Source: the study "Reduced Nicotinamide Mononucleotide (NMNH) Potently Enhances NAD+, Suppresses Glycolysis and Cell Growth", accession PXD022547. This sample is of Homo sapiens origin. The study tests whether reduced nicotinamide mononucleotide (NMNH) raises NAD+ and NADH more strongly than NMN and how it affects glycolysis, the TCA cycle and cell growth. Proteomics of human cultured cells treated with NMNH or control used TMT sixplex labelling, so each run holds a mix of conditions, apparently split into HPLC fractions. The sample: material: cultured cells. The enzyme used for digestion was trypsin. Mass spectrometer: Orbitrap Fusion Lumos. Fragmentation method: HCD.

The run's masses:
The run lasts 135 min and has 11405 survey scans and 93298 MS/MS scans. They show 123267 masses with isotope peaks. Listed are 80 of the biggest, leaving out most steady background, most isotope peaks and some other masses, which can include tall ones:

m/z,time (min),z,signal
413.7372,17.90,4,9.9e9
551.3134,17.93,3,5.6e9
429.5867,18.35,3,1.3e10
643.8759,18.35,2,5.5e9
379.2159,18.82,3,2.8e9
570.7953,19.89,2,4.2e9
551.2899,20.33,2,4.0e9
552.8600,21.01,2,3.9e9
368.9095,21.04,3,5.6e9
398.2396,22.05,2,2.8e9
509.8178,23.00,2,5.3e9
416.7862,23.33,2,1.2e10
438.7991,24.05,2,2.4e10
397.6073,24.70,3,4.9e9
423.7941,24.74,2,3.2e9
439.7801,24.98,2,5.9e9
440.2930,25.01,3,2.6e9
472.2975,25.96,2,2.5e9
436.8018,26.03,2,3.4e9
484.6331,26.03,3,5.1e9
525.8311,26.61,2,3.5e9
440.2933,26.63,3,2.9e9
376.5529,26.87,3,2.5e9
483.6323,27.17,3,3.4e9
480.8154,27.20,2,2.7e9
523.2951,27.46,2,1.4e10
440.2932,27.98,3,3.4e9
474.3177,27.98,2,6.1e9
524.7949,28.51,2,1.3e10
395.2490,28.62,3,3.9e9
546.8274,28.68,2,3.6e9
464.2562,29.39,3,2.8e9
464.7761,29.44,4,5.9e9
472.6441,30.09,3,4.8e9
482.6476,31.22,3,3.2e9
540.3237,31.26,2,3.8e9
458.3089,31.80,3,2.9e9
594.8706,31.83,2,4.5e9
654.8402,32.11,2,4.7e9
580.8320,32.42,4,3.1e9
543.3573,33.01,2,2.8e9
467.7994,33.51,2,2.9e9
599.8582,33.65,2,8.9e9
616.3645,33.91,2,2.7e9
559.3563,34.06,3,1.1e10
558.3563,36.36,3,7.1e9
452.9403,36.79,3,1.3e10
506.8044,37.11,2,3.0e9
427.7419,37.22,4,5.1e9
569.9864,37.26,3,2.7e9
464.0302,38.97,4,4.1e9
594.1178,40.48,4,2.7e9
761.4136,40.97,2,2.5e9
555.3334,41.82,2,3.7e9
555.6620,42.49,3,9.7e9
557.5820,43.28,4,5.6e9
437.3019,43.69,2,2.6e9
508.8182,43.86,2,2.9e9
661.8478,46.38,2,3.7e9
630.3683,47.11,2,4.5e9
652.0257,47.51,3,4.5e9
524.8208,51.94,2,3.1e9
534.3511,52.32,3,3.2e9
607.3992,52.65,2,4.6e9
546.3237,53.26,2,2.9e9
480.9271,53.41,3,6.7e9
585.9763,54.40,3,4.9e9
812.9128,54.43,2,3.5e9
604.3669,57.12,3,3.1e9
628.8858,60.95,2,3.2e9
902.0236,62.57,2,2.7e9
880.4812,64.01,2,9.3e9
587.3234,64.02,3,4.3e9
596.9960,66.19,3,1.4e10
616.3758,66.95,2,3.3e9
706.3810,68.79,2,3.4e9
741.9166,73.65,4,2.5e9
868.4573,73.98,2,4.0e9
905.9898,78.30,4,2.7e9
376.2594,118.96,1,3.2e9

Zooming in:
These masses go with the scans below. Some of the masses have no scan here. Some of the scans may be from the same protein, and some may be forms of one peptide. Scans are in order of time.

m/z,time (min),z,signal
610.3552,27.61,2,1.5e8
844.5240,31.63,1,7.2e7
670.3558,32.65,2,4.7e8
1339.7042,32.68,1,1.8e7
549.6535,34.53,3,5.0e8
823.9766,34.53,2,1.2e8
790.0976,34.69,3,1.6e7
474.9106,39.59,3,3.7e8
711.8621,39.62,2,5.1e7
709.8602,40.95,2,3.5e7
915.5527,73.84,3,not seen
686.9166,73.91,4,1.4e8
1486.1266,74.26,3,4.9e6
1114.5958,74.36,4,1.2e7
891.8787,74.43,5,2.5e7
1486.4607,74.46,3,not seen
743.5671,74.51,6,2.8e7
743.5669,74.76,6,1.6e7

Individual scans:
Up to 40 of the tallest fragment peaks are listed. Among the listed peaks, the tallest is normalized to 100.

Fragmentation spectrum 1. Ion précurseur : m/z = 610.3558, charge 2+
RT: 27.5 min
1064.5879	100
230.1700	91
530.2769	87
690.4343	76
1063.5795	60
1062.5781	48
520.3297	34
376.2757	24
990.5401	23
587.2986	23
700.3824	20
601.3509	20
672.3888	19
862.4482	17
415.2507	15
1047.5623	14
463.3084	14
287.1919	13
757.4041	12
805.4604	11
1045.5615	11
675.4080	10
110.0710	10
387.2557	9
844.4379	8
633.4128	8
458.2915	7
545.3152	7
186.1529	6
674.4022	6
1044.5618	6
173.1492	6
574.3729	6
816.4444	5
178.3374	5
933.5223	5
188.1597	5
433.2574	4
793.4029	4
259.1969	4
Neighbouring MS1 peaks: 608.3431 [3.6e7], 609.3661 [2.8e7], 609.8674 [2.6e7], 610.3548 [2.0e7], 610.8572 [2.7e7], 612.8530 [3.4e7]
Fragment annotation: 230.1700 intact tag, 259.1969 a1, 287.1919 b1, 376.2757 y1, 387.2557 a2, 415.2507 b2, 463.3084 y2, 520.3297 y3, 530.2769 b3, 587.2986 b4, 601.3509 parent-18(2+), 633.4128 y4, 672.3888 a5, 690.4343 y5, 700.3824 b5, 757.4041 b6, 805.4604 y6, 816.4444 a7, 844.4379 b7, 933.5223 y7
First choice: [+229.1629]-GQDGIGSK[+229.1629]
Match probability: 99%
Source protein: Poly [ADP-ribose] polymerase 1 (PARP1, P09874)

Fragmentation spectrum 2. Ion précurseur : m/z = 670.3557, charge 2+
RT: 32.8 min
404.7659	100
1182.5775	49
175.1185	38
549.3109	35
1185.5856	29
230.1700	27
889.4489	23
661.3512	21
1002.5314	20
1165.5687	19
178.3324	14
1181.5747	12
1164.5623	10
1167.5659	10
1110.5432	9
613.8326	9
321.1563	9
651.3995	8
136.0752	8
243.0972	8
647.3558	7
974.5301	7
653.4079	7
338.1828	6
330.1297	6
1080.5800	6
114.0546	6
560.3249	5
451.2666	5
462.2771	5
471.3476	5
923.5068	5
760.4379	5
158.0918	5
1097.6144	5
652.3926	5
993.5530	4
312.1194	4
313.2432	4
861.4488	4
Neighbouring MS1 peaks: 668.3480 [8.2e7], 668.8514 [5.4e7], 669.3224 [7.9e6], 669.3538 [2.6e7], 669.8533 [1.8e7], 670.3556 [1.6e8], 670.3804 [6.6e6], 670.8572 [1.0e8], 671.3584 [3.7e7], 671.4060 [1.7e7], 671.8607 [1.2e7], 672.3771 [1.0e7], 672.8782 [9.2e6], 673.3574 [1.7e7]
Fragment annotation: 114.0546 b1, 136.0752 imm. Y, 158.0918 y1-17, 175.1185 y1, 230.1700 intact tag, 243.0972 b2, 312.1194 b3-18, 321.1563 y2-17, 330.1297 b3, 338.1828 y2, 404.7659 y4(2+), 451.2666 y3, 462.2771 y5(2+), 471.3476 int K[+229.1629]L, 549.3109 y7(2+), 560.3249 int SDK[+229.1629], 613.8326 y8(2+), 647.3558 int SSDK[+229.1629], 661.3512 parent-18(2+), 861.4488 a6, 889.4489 b6, 974.5301 a7, 993.5530 y6-17, 1002.5314 b7, 1080.5800 y7-17, 1097.6144 y7
First choice: [+42.0106]-AESSDK[+229.1629]LYR
Match probability: 99%
Source protein: Poly [ADP-ribose] polymerase 1 (PARP1, P09874)

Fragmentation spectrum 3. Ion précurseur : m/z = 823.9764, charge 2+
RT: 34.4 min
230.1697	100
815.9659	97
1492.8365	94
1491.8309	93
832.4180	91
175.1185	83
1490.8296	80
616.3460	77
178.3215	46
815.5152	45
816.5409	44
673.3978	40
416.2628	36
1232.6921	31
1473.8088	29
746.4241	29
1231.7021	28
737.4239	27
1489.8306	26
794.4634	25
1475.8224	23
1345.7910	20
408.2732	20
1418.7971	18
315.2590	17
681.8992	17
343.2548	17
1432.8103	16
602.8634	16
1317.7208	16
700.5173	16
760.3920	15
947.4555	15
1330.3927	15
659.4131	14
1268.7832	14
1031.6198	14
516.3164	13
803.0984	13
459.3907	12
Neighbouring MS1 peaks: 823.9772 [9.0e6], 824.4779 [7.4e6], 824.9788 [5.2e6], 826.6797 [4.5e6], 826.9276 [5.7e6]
Fragment annotation: 175.1185 y1, 230.1697 intact tag, 315.2590 a1, 343.2548 b1, 416.2628 y3, 516.3164 b5(2+), 616.3460 y5, 700.5173 b2, 832.4180 y7, 947.4555 y8, 1031.6198 b5, 1231.7021 b7
First choice: [+229.1629]-LK[+229.1629]DSEAELQR
Match probability: 99%
Source protein: Septin-7 (SEPTIN7, Q16181)

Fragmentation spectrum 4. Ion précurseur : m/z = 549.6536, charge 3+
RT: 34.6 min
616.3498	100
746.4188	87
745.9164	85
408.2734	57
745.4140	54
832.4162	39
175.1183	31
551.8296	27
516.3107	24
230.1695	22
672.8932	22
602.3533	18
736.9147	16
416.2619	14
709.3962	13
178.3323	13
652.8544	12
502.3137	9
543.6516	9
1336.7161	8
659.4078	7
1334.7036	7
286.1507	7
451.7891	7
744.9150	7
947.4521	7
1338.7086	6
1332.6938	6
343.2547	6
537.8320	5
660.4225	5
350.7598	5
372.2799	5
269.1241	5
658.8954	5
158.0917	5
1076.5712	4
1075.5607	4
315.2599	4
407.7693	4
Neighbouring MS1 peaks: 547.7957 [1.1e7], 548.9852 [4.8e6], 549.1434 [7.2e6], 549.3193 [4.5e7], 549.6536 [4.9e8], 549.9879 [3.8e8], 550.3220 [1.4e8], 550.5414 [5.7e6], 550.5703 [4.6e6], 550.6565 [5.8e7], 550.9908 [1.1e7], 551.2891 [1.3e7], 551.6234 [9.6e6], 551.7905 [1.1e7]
The same neutral mass as scan 3, in a different charge state and at about the same time. Recurring here: scan 3's b1, b5(2+), y1, y3, y7 and y8.
Fragment annotation: 158.0917 y1-17, 175.1183 y1, 230.1695 intact tag, 286.1507 y2-17, 315.2599 a1, 343.2547 b1, 350.7598 b2(2+), 408.2734 b3(2+), 416.2619 y3, 451.7891 b4(2+), 516.3107 b5(2+), 543.6516 parent-18(3+), 551.8296 b6(2+), 652.8544 y9(2+), 672.8932 b8(2+), 736.9147 b9(2+), 832.4162 y7, 947.4521 y8
First choice: [+229.1629]-LK[+229.1629]DSEAELQR
Match probability: 99%
Source protein: Septin-7 (SEPTIN7, Q16181)

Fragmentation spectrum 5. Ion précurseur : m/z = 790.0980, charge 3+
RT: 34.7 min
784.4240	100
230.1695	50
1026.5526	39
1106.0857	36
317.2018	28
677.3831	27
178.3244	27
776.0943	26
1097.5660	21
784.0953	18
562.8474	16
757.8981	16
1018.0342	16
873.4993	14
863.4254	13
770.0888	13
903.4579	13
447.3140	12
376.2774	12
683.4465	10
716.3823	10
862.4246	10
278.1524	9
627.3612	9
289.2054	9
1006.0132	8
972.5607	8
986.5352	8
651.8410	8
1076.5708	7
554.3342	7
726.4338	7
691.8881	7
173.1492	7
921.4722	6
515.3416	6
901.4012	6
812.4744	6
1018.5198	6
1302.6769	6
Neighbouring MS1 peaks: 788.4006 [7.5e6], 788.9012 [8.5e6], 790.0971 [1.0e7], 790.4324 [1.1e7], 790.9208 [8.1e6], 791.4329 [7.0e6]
Fragment annotation: 230.1695 intact tag, 289.2054 a1, 317.2018 b1, 376.2774 y1, 447.3140 y2, 554.3342 y7-17(2+), 562.8474 y7(2+), 627.3612 y8(2+), 683.4465 y4, 691.8881 y9(2+), 726.4338 b5, 784.0953 parent-18(3+), 784.4240 parent-17(3+), 812.4744 y5, 903.4579 b13-17(2+), 921.4722 y13(2+), 986.5352 b7, 1018.0342 y15-17(2+), 1026.5526 y15(2+), 1097.5660 b8-18
First choice: [+229.1629]-SPLAQMEEERREHVAK[+229.1629]
Match probability: 99%
Source protein: Septin-7 (SEPTIN7, Q16181)

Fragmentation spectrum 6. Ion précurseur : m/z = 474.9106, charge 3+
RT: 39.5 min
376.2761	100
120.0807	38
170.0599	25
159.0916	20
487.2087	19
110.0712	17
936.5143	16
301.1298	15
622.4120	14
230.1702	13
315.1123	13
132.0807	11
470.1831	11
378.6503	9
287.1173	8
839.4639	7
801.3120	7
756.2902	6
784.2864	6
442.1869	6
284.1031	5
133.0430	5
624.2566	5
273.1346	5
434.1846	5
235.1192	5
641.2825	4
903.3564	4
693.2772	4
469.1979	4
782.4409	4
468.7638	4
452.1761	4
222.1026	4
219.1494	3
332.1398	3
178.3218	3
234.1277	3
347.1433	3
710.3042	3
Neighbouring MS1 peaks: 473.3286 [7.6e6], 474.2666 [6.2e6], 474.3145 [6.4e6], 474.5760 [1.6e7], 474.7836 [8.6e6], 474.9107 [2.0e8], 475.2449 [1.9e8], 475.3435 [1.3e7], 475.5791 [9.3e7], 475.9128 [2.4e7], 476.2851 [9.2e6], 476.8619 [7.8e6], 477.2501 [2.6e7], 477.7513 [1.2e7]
Fragment annotation: 110.0712 imm. H, 120.0807 imm. F, 133.0430 imm. C(cam), 159.0916 imm. W, 230.1702 intact tag, 235.1192 int HP, 273.1346 int YH-28, 301.1298 int YH, 315.1123 int PGC[+57.0215], 332.1398 b2-18, 376.2761 y1, 468.7638 y6(2+), 469.1979 b3-18, 487.2087 b3, 622.4120 y3, 641.2825 b5, 782.4409 y4, 801.3120 b6, 839.4639 y5, 936.5143 y6
First choice: WYHPGC[+57.0215]FVK[+229.1629]
Match probability: 99%
Source protein: Poly [ADP-ribose] polymerase 1 (PARP1, P09874)

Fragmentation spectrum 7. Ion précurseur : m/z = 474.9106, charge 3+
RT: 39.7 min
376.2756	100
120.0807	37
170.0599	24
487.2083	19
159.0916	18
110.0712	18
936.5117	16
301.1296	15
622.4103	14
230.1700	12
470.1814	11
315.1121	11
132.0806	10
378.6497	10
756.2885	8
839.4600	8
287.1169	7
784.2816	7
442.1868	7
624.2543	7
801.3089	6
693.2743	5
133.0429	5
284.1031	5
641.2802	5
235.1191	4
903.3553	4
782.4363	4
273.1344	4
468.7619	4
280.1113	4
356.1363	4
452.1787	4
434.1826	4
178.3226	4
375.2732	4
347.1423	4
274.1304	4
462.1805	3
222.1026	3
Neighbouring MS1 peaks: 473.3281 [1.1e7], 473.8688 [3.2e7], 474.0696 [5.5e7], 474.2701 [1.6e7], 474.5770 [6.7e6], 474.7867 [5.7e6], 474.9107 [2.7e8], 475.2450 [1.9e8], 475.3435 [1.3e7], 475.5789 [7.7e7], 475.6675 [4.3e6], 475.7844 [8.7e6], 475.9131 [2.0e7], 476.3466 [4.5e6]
Same precursor as scan 6 and at about the same time. The peaks in common include scan 6's b5, b6, y1, y3, y4, y5, y6 and y6(2+).
Fragment annotation: 110.0712 imm. H, 120.0807 imm. F, 133.0429 imm. C(cam), 159.0916 imm. W, 230.1700 intact tag, 235.1191 int HP, 273.1344 int YH-28, 301.1296 int YH, 315.1121 int PGC[+57.0215], 376.2756 y1, 462.1805 int PGC[+57.0215]F, 468.7619 y6(2+), 487.2083 b3, 622.4103 y3, 641.2802 b5, 782.4363 y4, 801.3089 b6, 839.4600 y5, 936.5117 y6
First choice: WYHPGC[+57.0215]FVK[+229.1629]
Match probability: 99%
Source protein: Poly [ADP-ribose] polymerase 1 (PARP1, P09874)

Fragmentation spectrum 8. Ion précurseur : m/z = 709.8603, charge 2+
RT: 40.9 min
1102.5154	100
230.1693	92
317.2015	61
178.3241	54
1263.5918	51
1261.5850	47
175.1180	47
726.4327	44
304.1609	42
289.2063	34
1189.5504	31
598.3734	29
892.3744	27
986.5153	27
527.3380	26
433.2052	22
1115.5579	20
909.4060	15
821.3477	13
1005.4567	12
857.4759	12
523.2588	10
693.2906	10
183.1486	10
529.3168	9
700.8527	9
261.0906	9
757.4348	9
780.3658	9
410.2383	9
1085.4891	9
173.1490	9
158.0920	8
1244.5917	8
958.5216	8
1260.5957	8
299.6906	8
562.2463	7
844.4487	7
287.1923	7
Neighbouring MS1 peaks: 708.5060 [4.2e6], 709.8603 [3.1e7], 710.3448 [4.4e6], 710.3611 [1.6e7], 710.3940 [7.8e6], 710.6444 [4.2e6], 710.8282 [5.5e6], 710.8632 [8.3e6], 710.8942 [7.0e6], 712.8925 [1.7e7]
Compared with scan 5, this peptide measures about 949.57 Da lighter. Shared peaks include that scan's b1, b5 and b7.
Fragment annotation: 158.0920 y1-17, 175.1180 y1, 230.1693 intact tag, 261.0906 int ME, 289.2063 a1, 304.1609 y2, 317.2015 b1, 410.2383 int PLAQ, 433.2052 y3, 527.3380 b3, 562.2463 y4, 598.3734 b4, 693.2906 y5, 700.8527 parent-18(2+), 726.4327 b5, 821.3477 y6, 857.4759 b6, 892.3744 y7, 958.5216 a7, 986.5153 b7, 1005.4567 y8, 1085.4891 y9-17, 1102.5154 y9, 1115.5579 b8, 1244.5917 b9
First choice: [+229.1629]-SPLAQMEEER
Match probability: 99%
Source protein: Septin-7 (SEPTIN7, Q16181)

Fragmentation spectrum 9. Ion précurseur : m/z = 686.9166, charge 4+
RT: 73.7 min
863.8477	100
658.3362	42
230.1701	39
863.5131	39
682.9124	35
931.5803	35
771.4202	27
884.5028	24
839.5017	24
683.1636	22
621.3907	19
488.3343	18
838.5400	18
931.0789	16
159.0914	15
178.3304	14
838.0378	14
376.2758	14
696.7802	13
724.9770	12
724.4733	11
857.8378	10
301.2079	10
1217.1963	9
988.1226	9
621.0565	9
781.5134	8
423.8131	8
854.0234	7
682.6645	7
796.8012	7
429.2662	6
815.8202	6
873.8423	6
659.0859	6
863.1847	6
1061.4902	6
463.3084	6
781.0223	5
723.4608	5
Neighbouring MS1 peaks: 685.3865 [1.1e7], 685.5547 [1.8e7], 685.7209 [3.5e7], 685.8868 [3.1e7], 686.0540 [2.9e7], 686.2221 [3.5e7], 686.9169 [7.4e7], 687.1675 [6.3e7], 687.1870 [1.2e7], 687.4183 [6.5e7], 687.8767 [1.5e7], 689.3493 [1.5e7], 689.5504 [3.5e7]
Fragment annotation: 159.0914 imm. W, 230.1701 intact tag, 301.2079 b1, 376.2758 y1, 423.8131 y3(2+), 429.2662 b2, 488.3343 y4(2+), 621.0565 y9(3+), 621.3907 y9(3+) M+1, 658.3362 b4, 682.6645 parent-17(4+), 724.4733 y6(2+), 724.9770 y6(2+) M+1, 771.4202 b5, 781.0223 y7(2+), 838.0378 y8(2+), 838.5400 y8(2+) M+1, 884.5028 b6, 931.0789 y9(2+), 931.5803 y9(2+) M+1
First choice: [+229.1629]-AQNDLIWNIK[+229.1629]DELK[+229.1629]K[+229.1629]
Match probability: 99%
Source protein: Poly [ADP-ribose] polymerase 1 (PARP1, P09874)

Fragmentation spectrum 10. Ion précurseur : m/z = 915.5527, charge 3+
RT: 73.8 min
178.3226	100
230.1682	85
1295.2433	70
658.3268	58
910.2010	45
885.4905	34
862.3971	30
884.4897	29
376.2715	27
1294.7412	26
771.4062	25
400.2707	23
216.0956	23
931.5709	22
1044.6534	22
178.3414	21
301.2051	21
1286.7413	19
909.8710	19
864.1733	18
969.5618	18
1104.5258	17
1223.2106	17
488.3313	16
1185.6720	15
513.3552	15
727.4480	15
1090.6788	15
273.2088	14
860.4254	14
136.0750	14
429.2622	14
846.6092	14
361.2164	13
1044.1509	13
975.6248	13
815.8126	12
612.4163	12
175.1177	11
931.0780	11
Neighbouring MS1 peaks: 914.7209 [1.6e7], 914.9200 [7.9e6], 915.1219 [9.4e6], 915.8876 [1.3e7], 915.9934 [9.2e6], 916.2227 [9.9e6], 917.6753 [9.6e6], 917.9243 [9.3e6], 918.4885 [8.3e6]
The same neutral mass as scan 9, at another charge and at about the same time. Shared peaks include that scan's b1, b2, b4, b5, b6, y1, y4(2+) and y9(2+).
Fragment annotation: 230.1682 intact tag, 273.2088 a1, 301.2051 b1, 376.2715 y1, 429.2622 b2, 488.3313 y4(2+), 658.3268 b4, 771.4062 b5, 846.6092 y3, 884.4897 b6, 885.4905 b11(2+), 909.8710 parent-17(3+), 910.2010 parent-17(3+) M+1, 931.0780 y9(2+), 1044.1509 y11(2+), 1044.6534 y11(2+) M+1, 1090.6788 y5
First choice: [+229.1629]-AQNDLIWNIK[+229.1629]DELK[+229.1629]K[+229.1629]
Match probability: 99%
Source protein: Poly [ADP-ribose] polymerase 1 (PARP1, P09874)
Likely co-fragmented peptide: [+229.1629]-AVLVDLEPGTMDSVR, 2+, precursor 915.99. Ions: 175.1177 y1, 361.2164 y3, 400.2707 b2, 513.3552 b3, 727.4480 b5, 862.3971 y8, 1104.5258 y10

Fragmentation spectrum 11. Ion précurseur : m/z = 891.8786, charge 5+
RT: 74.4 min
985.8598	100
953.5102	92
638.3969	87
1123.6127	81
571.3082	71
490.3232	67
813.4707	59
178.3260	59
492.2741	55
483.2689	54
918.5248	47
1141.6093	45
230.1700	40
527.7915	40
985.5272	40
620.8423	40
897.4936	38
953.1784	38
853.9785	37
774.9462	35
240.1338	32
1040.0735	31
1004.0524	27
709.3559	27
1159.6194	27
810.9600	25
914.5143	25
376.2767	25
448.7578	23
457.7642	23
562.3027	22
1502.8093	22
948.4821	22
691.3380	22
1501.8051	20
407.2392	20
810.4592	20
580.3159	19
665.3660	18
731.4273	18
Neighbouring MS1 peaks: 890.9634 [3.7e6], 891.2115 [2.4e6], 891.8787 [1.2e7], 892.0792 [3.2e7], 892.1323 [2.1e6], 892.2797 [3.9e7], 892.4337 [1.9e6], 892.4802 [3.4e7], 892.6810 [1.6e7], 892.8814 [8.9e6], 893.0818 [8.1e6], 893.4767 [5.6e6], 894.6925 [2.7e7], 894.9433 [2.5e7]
Fragment annotation: 230.1700 intact tag, 240.1338 int APA, 376.2767 y1, 490.3232 b2, 638.3969 y7(2+), 731.4273 y9(2+), 774.9462 y10(2+), 810.4592 y11(2+), 810.9600 y11(2+) M+1, 813.4707 b5, 853.9785 y12(2+), 897.4936 y13(2+), 914.5143 b6, 918.5248 y6, 953.1784 y25(3+), 953.5102 y25(3+) M+1, 985.5272 y26(3+), 985.8598 y26(3+) M+1, 1004.0524 y15(2+), 1123.6127 y18(2+), 1141.6093 b9-18, 1159.6194 b9, 1501.8051 b13, 1502.8093 b13 M+1
First choice: [+229.1629]-IFPPETSASVAATPPPSTASAPAAVNSSASADK[+229.1629]PLSNMK[+229.1629]
Match probability: 90%
Source protein: Poly [ADP-ribose] polymerase 1 (PARP1, P09874)

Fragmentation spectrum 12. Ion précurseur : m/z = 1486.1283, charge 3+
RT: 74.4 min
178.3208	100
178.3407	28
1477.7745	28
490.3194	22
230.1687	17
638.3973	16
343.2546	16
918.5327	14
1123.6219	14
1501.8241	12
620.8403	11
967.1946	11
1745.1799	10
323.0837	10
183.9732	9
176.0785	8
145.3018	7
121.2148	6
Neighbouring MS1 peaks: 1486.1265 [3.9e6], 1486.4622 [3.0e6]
Fragment annotation: 230.1687 intact tag, 343.2546 b1, 490.3194 b2, 638.3973 y7(2+), 918.5327 y6, 1123.6219 y18(2+), 1477.7745 y26(2+), 1501.8241 b13
First choice: [+229.1629]-IFPPETSASVAATPPPSTASAPAAVNSSASADK[+229.1629]PLSNMK[+229.1629] picked at isotope +1
Match probability: 60%
Source protein: Poly [ADP-ribose] polymerase 1 (PARP1, P09874), if the peptide is right

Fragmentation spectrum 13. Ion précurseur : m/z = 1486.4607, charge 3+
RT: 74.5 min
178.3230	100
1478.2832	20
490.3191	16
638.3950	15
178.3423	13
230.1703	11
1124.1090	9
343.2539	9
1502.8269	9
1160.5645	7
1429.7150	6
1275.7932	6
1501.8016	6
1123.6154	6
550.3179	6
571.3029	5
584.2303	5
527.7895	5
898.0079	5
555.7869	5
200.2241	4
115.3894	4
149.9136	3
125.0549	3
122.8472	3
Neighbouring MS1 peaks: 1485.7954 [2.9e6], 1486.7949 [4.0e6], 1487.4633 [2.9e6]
Fragment annotation: 230.1703 intact tag, 343.2539 b1, 490.3191 b2, 638.3950 y7(2+), 1123.6154 y18(2+), 1124.1090 y18(2+) M+1, 1275.7932 y7, 1501.8016 b13
First choice: [+229.1629]-IFPPETSASVAATPPPSTASAPAAVNSSASADK[+229.1629]PLSNMK[+229.1629] picked at isotope +2
Match probability: 55%
Source protein: Poly [ADP-ribose] polymerase 1 (PARP1, P09874), if the peptide is right

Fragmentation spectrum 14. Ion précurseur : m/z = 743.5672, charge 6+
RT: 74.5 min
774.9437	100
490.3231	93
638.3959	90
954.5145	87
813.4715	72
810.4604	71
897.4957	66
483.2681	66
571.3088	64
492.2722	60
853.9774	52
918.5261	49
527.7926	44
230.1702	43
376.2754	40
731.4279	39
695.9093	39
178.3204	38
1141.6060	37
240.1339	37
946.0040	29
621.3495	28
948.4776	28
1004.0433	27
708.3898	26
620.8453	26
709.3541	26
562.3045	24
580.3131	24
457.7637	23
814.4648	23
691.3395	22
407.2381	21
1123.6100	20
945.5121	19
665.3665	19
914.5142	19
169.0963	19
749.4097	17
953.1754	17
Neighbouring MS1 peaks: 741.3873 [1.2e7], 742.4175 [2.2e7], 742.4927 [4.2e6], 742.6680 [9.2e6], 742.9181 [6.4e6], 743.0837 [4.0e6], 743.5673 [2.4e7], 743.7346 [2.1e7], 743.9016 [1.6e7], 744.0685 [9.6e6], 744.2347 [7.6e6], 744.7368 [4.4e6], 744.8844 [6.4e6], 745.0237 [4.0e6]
Fragment annotation: 169.0963 int AP, 230.1702 intact tag, 240.1339 int APA, 376.2754 y1, 490.3231 b2, 638.3959 y7(2+), 695.9093 y8(2+), 708.3898 y4, 731.4279 y9(2+), 749.4097 y18(3+), 774.9437 y10(2+), 810.4604 y11(2+), 813.4715 b5, 853.9774 y12(2+), 897.4957 y13(2+), 914.5142 b6, 918.5261 y6, 945.5121 y14-18(2+), 946.0040 y14-17(2+), 953.1754 y25(3+), 954.5145 y14(2+), 1004.0433 y15(2+), 1123.6100 y18(2+), 1141.6060 b9-18
First choice: [+229.1629]-IFPPETSASVAATPPPSTASAPAAVNSSASADK[+229.1629]PLSNMK[+229.1629] picked at isotope +1
Match probability: 90%
Source protein: Poly [ADP-ribose] polymerase 1 (PARP1, P09874)

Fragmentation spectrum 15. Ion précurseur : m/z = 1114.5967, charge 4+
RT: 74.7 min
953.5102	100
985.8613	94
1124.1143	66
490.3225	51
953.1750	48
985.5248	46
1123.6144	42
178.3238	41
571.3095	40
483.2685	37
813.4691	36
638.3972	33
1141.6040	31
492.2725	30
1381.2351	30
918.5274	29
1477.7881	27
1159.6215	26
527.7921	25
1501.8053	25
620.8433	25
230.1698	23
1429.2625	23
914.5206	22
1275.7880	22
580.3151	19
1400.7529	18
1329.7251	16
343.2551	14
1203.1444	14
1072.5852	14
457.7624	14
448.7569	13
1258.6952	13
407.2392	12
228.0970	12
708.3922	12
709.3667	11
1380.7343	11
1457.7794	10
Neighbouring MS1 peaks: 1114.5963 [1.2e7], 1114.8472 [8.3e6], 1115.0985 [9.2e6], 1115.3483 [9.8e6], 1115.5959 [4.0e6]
Same neutral mass as scan 11, at another charge and at about the same time. The peaks in common include that scan's b6, b9, b13, y6, y7(2+), y18(2+), y25(3+) and y26(3+).
Fragment annotation: 230.1698 intact tag, 343.2551 b1, 490.3225 b2, 638.3972 y7(2+), 708.3922 y4, 813.4691 b5, 914.5206 b6, 918.5274 y6, 953.1750 y25(3+), 953.5102 y25(3+) M+1, 985.5248 y26(3+), 985.8613 y26(3+) M+1, 1072.5852 b8, 1123.6144 y18(2+), 1124.1143 y18(2+) M+1, 1141.6040 b9-18, 1159.6215 b9, 1258.6952 b10, 1275.7880 y7, 1329.7251 b11, 1380.7343 y24(2+), 1381.2351 y24(2+) M+1, 1400.7529 b12, 1429.2625 y25(2+), 1477.7881 y26(2+), 1501.8053 b13
First choice: [+229.1629]-IFPPETSASVAATPPPSTASAPAAVNSSASADK[+229.1629]PLSNMK[+229.1629]
Match probability: 90%
Source protein: Poly [ADP-ribose] polymerase 1 (PARP1, P09874)

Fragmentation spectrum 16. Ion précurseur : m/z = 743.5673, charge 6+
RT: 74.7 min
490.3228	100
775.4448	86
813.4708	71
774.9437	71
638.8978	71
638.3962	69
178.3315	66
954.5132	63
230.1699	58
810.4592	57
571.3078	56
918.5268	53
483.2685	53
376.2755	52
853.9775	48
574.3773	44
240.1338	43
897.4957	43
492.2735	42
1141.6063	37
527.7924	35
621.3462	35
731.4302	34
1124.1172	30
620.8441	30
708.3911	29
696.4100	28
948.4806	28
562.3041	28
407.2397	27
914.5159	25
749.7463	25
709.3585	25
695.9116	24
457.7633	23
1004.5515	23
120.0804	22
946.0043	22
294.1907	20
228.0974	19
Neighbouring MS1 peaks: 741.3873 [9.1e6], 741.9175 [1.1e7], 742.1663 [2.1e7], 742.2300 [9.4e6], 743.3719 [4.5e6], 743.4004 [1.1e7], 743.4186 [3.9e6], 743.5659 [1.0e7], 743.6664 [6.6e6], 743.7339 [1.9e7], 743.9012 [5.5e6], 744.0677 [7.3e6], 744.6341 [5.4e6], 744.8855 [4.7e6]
Fragment annotation: 120.0804 imm. F, 230.1699 intact tag, 240.1338 int APA, 376.2755 y1, 490.3228 b2, 638.3962 y7(2+), 638.8978 y7(2+) M+1, 695.9116 y8(2+), 696.4100 y8(2+) M+1, 708.3911 y4, 731.4302 y9(2+), 774.9437 y10(2+), 775.4448 y10(2+) M+1, 810.4592 y11(2+), 813.4708 b5, 853.9775 y12(2+), 897.4957 y13(2+), 914.5159 b6, 918.5268 y6, 946.0043 y14-17(2+), 954.5132 y14(2+), 1141.6063 b9-18
First choice: [+229.1629]-IFPPETSASVAATPPPSTASAPAAVNSSASADK[+229.1629]PLSNMK[+229.1629] picked at isotope +1
Match probability: 90%
Source protein: Poly [ADP-ribose] polymerase 1 (PARP1, P09874)

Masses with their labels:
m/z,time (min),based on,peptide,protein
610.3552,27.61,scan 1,[+229.1629]-GQDGIGSK[+229.1629],PARP1
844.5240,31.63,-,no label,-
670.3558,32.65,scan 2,[+42.0106]-AESSDK[+229.1629]LYR,PARP1
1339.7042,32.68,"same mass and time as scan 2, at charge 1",[+42.0106]-AESSDK[+229.1629]LYR,PARP1
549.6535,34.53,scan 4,[+229.1629]-LK[+229.1629]DSEAELQR,SEPTIN7
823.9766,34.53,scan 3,[+229.1629]-LK[+229.1629]DSEAELQR,SEPTIN7
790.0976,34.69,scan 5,[+229.1629]-SPLAQMEEERREHVAK[+229.1629],SEPTIN7
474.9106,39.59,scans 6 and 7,WYHPGC[+57.0215]FVK[+229.1629],PARP1
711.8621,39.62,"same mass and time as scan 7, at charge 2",WYHPGC[+57.0215]FVK[+229.1629],PARP1
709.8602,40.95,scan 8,[+229.1629]-SPLAQMEEER,SEPTIN7
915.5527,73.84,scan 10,[+229.1629]-AQNDLIWNIK[+229.1629]DELK[+229.1629]K[+229.1629],PARP1
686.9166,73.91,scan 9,[+229.1629]-AQNDLIWNIK[+229.1629]DELK[+229.1629]K[+229.1629],PARP1
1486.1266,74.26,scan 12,[+229.1629]-IFPPETSASVAATPPPSTASAPAAVNSSASADK[+229.1629]PLSNMK[+229.1629] picked at isotope +1 (uncertain),"PARP1, if the peptide is right"
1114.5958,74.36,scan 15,[+229.1629]-IFPPETSASVAATPPPSTASAPAAVNSSASADK[+229.1629]PLSNMK[+229.1629],PARP1
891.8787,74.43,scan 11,[+229.1629]-IFPPETSASVAATPPPSTASAPAAVNSSASADK[+229.1629]PLSNMK[+229.1629],PARP1
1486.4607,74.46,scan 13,[+229.1629]-IFPPETSASVAATPPPSTASAPAAVNSSASADK[+229.1629]PLSNMK[+229.1629] picked at isotope +2 (uncertain),"PARP1, if the peptide is right"
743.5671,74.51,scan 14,[+229.1629]-IFPPETSASVAATPPPSTASAPAAVNSSASADK[+229.1629]PLSNMK[+229.1629] picked at isotope +1,PARP1
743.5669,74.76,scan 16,[+229.1629]-IFPPETSASVAATPPPSTASAPAAVNSSASADK[+229.1629]PLSNMK[+229.1629] picked at isotope +1,PARP1

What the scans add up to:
- Scans 1, 2, 6, 7, 9, 10, 11, 14, 15 and 16: 5 peptides of Poly [ADP-ribose] polymerase 1 (PARP1, P09874). These scans cover residues 2-10, 98-105, 157-165, 240-254 and 356-394 of its 1014 residues. Scans 12 and 13 may belong here too.
- Scans 3, 4, 5 and 8: 3 peptides of Septin-7 (SEPTIN7, Q16181). These scans cover residues 334-349 and 372-381 of its 437 residues.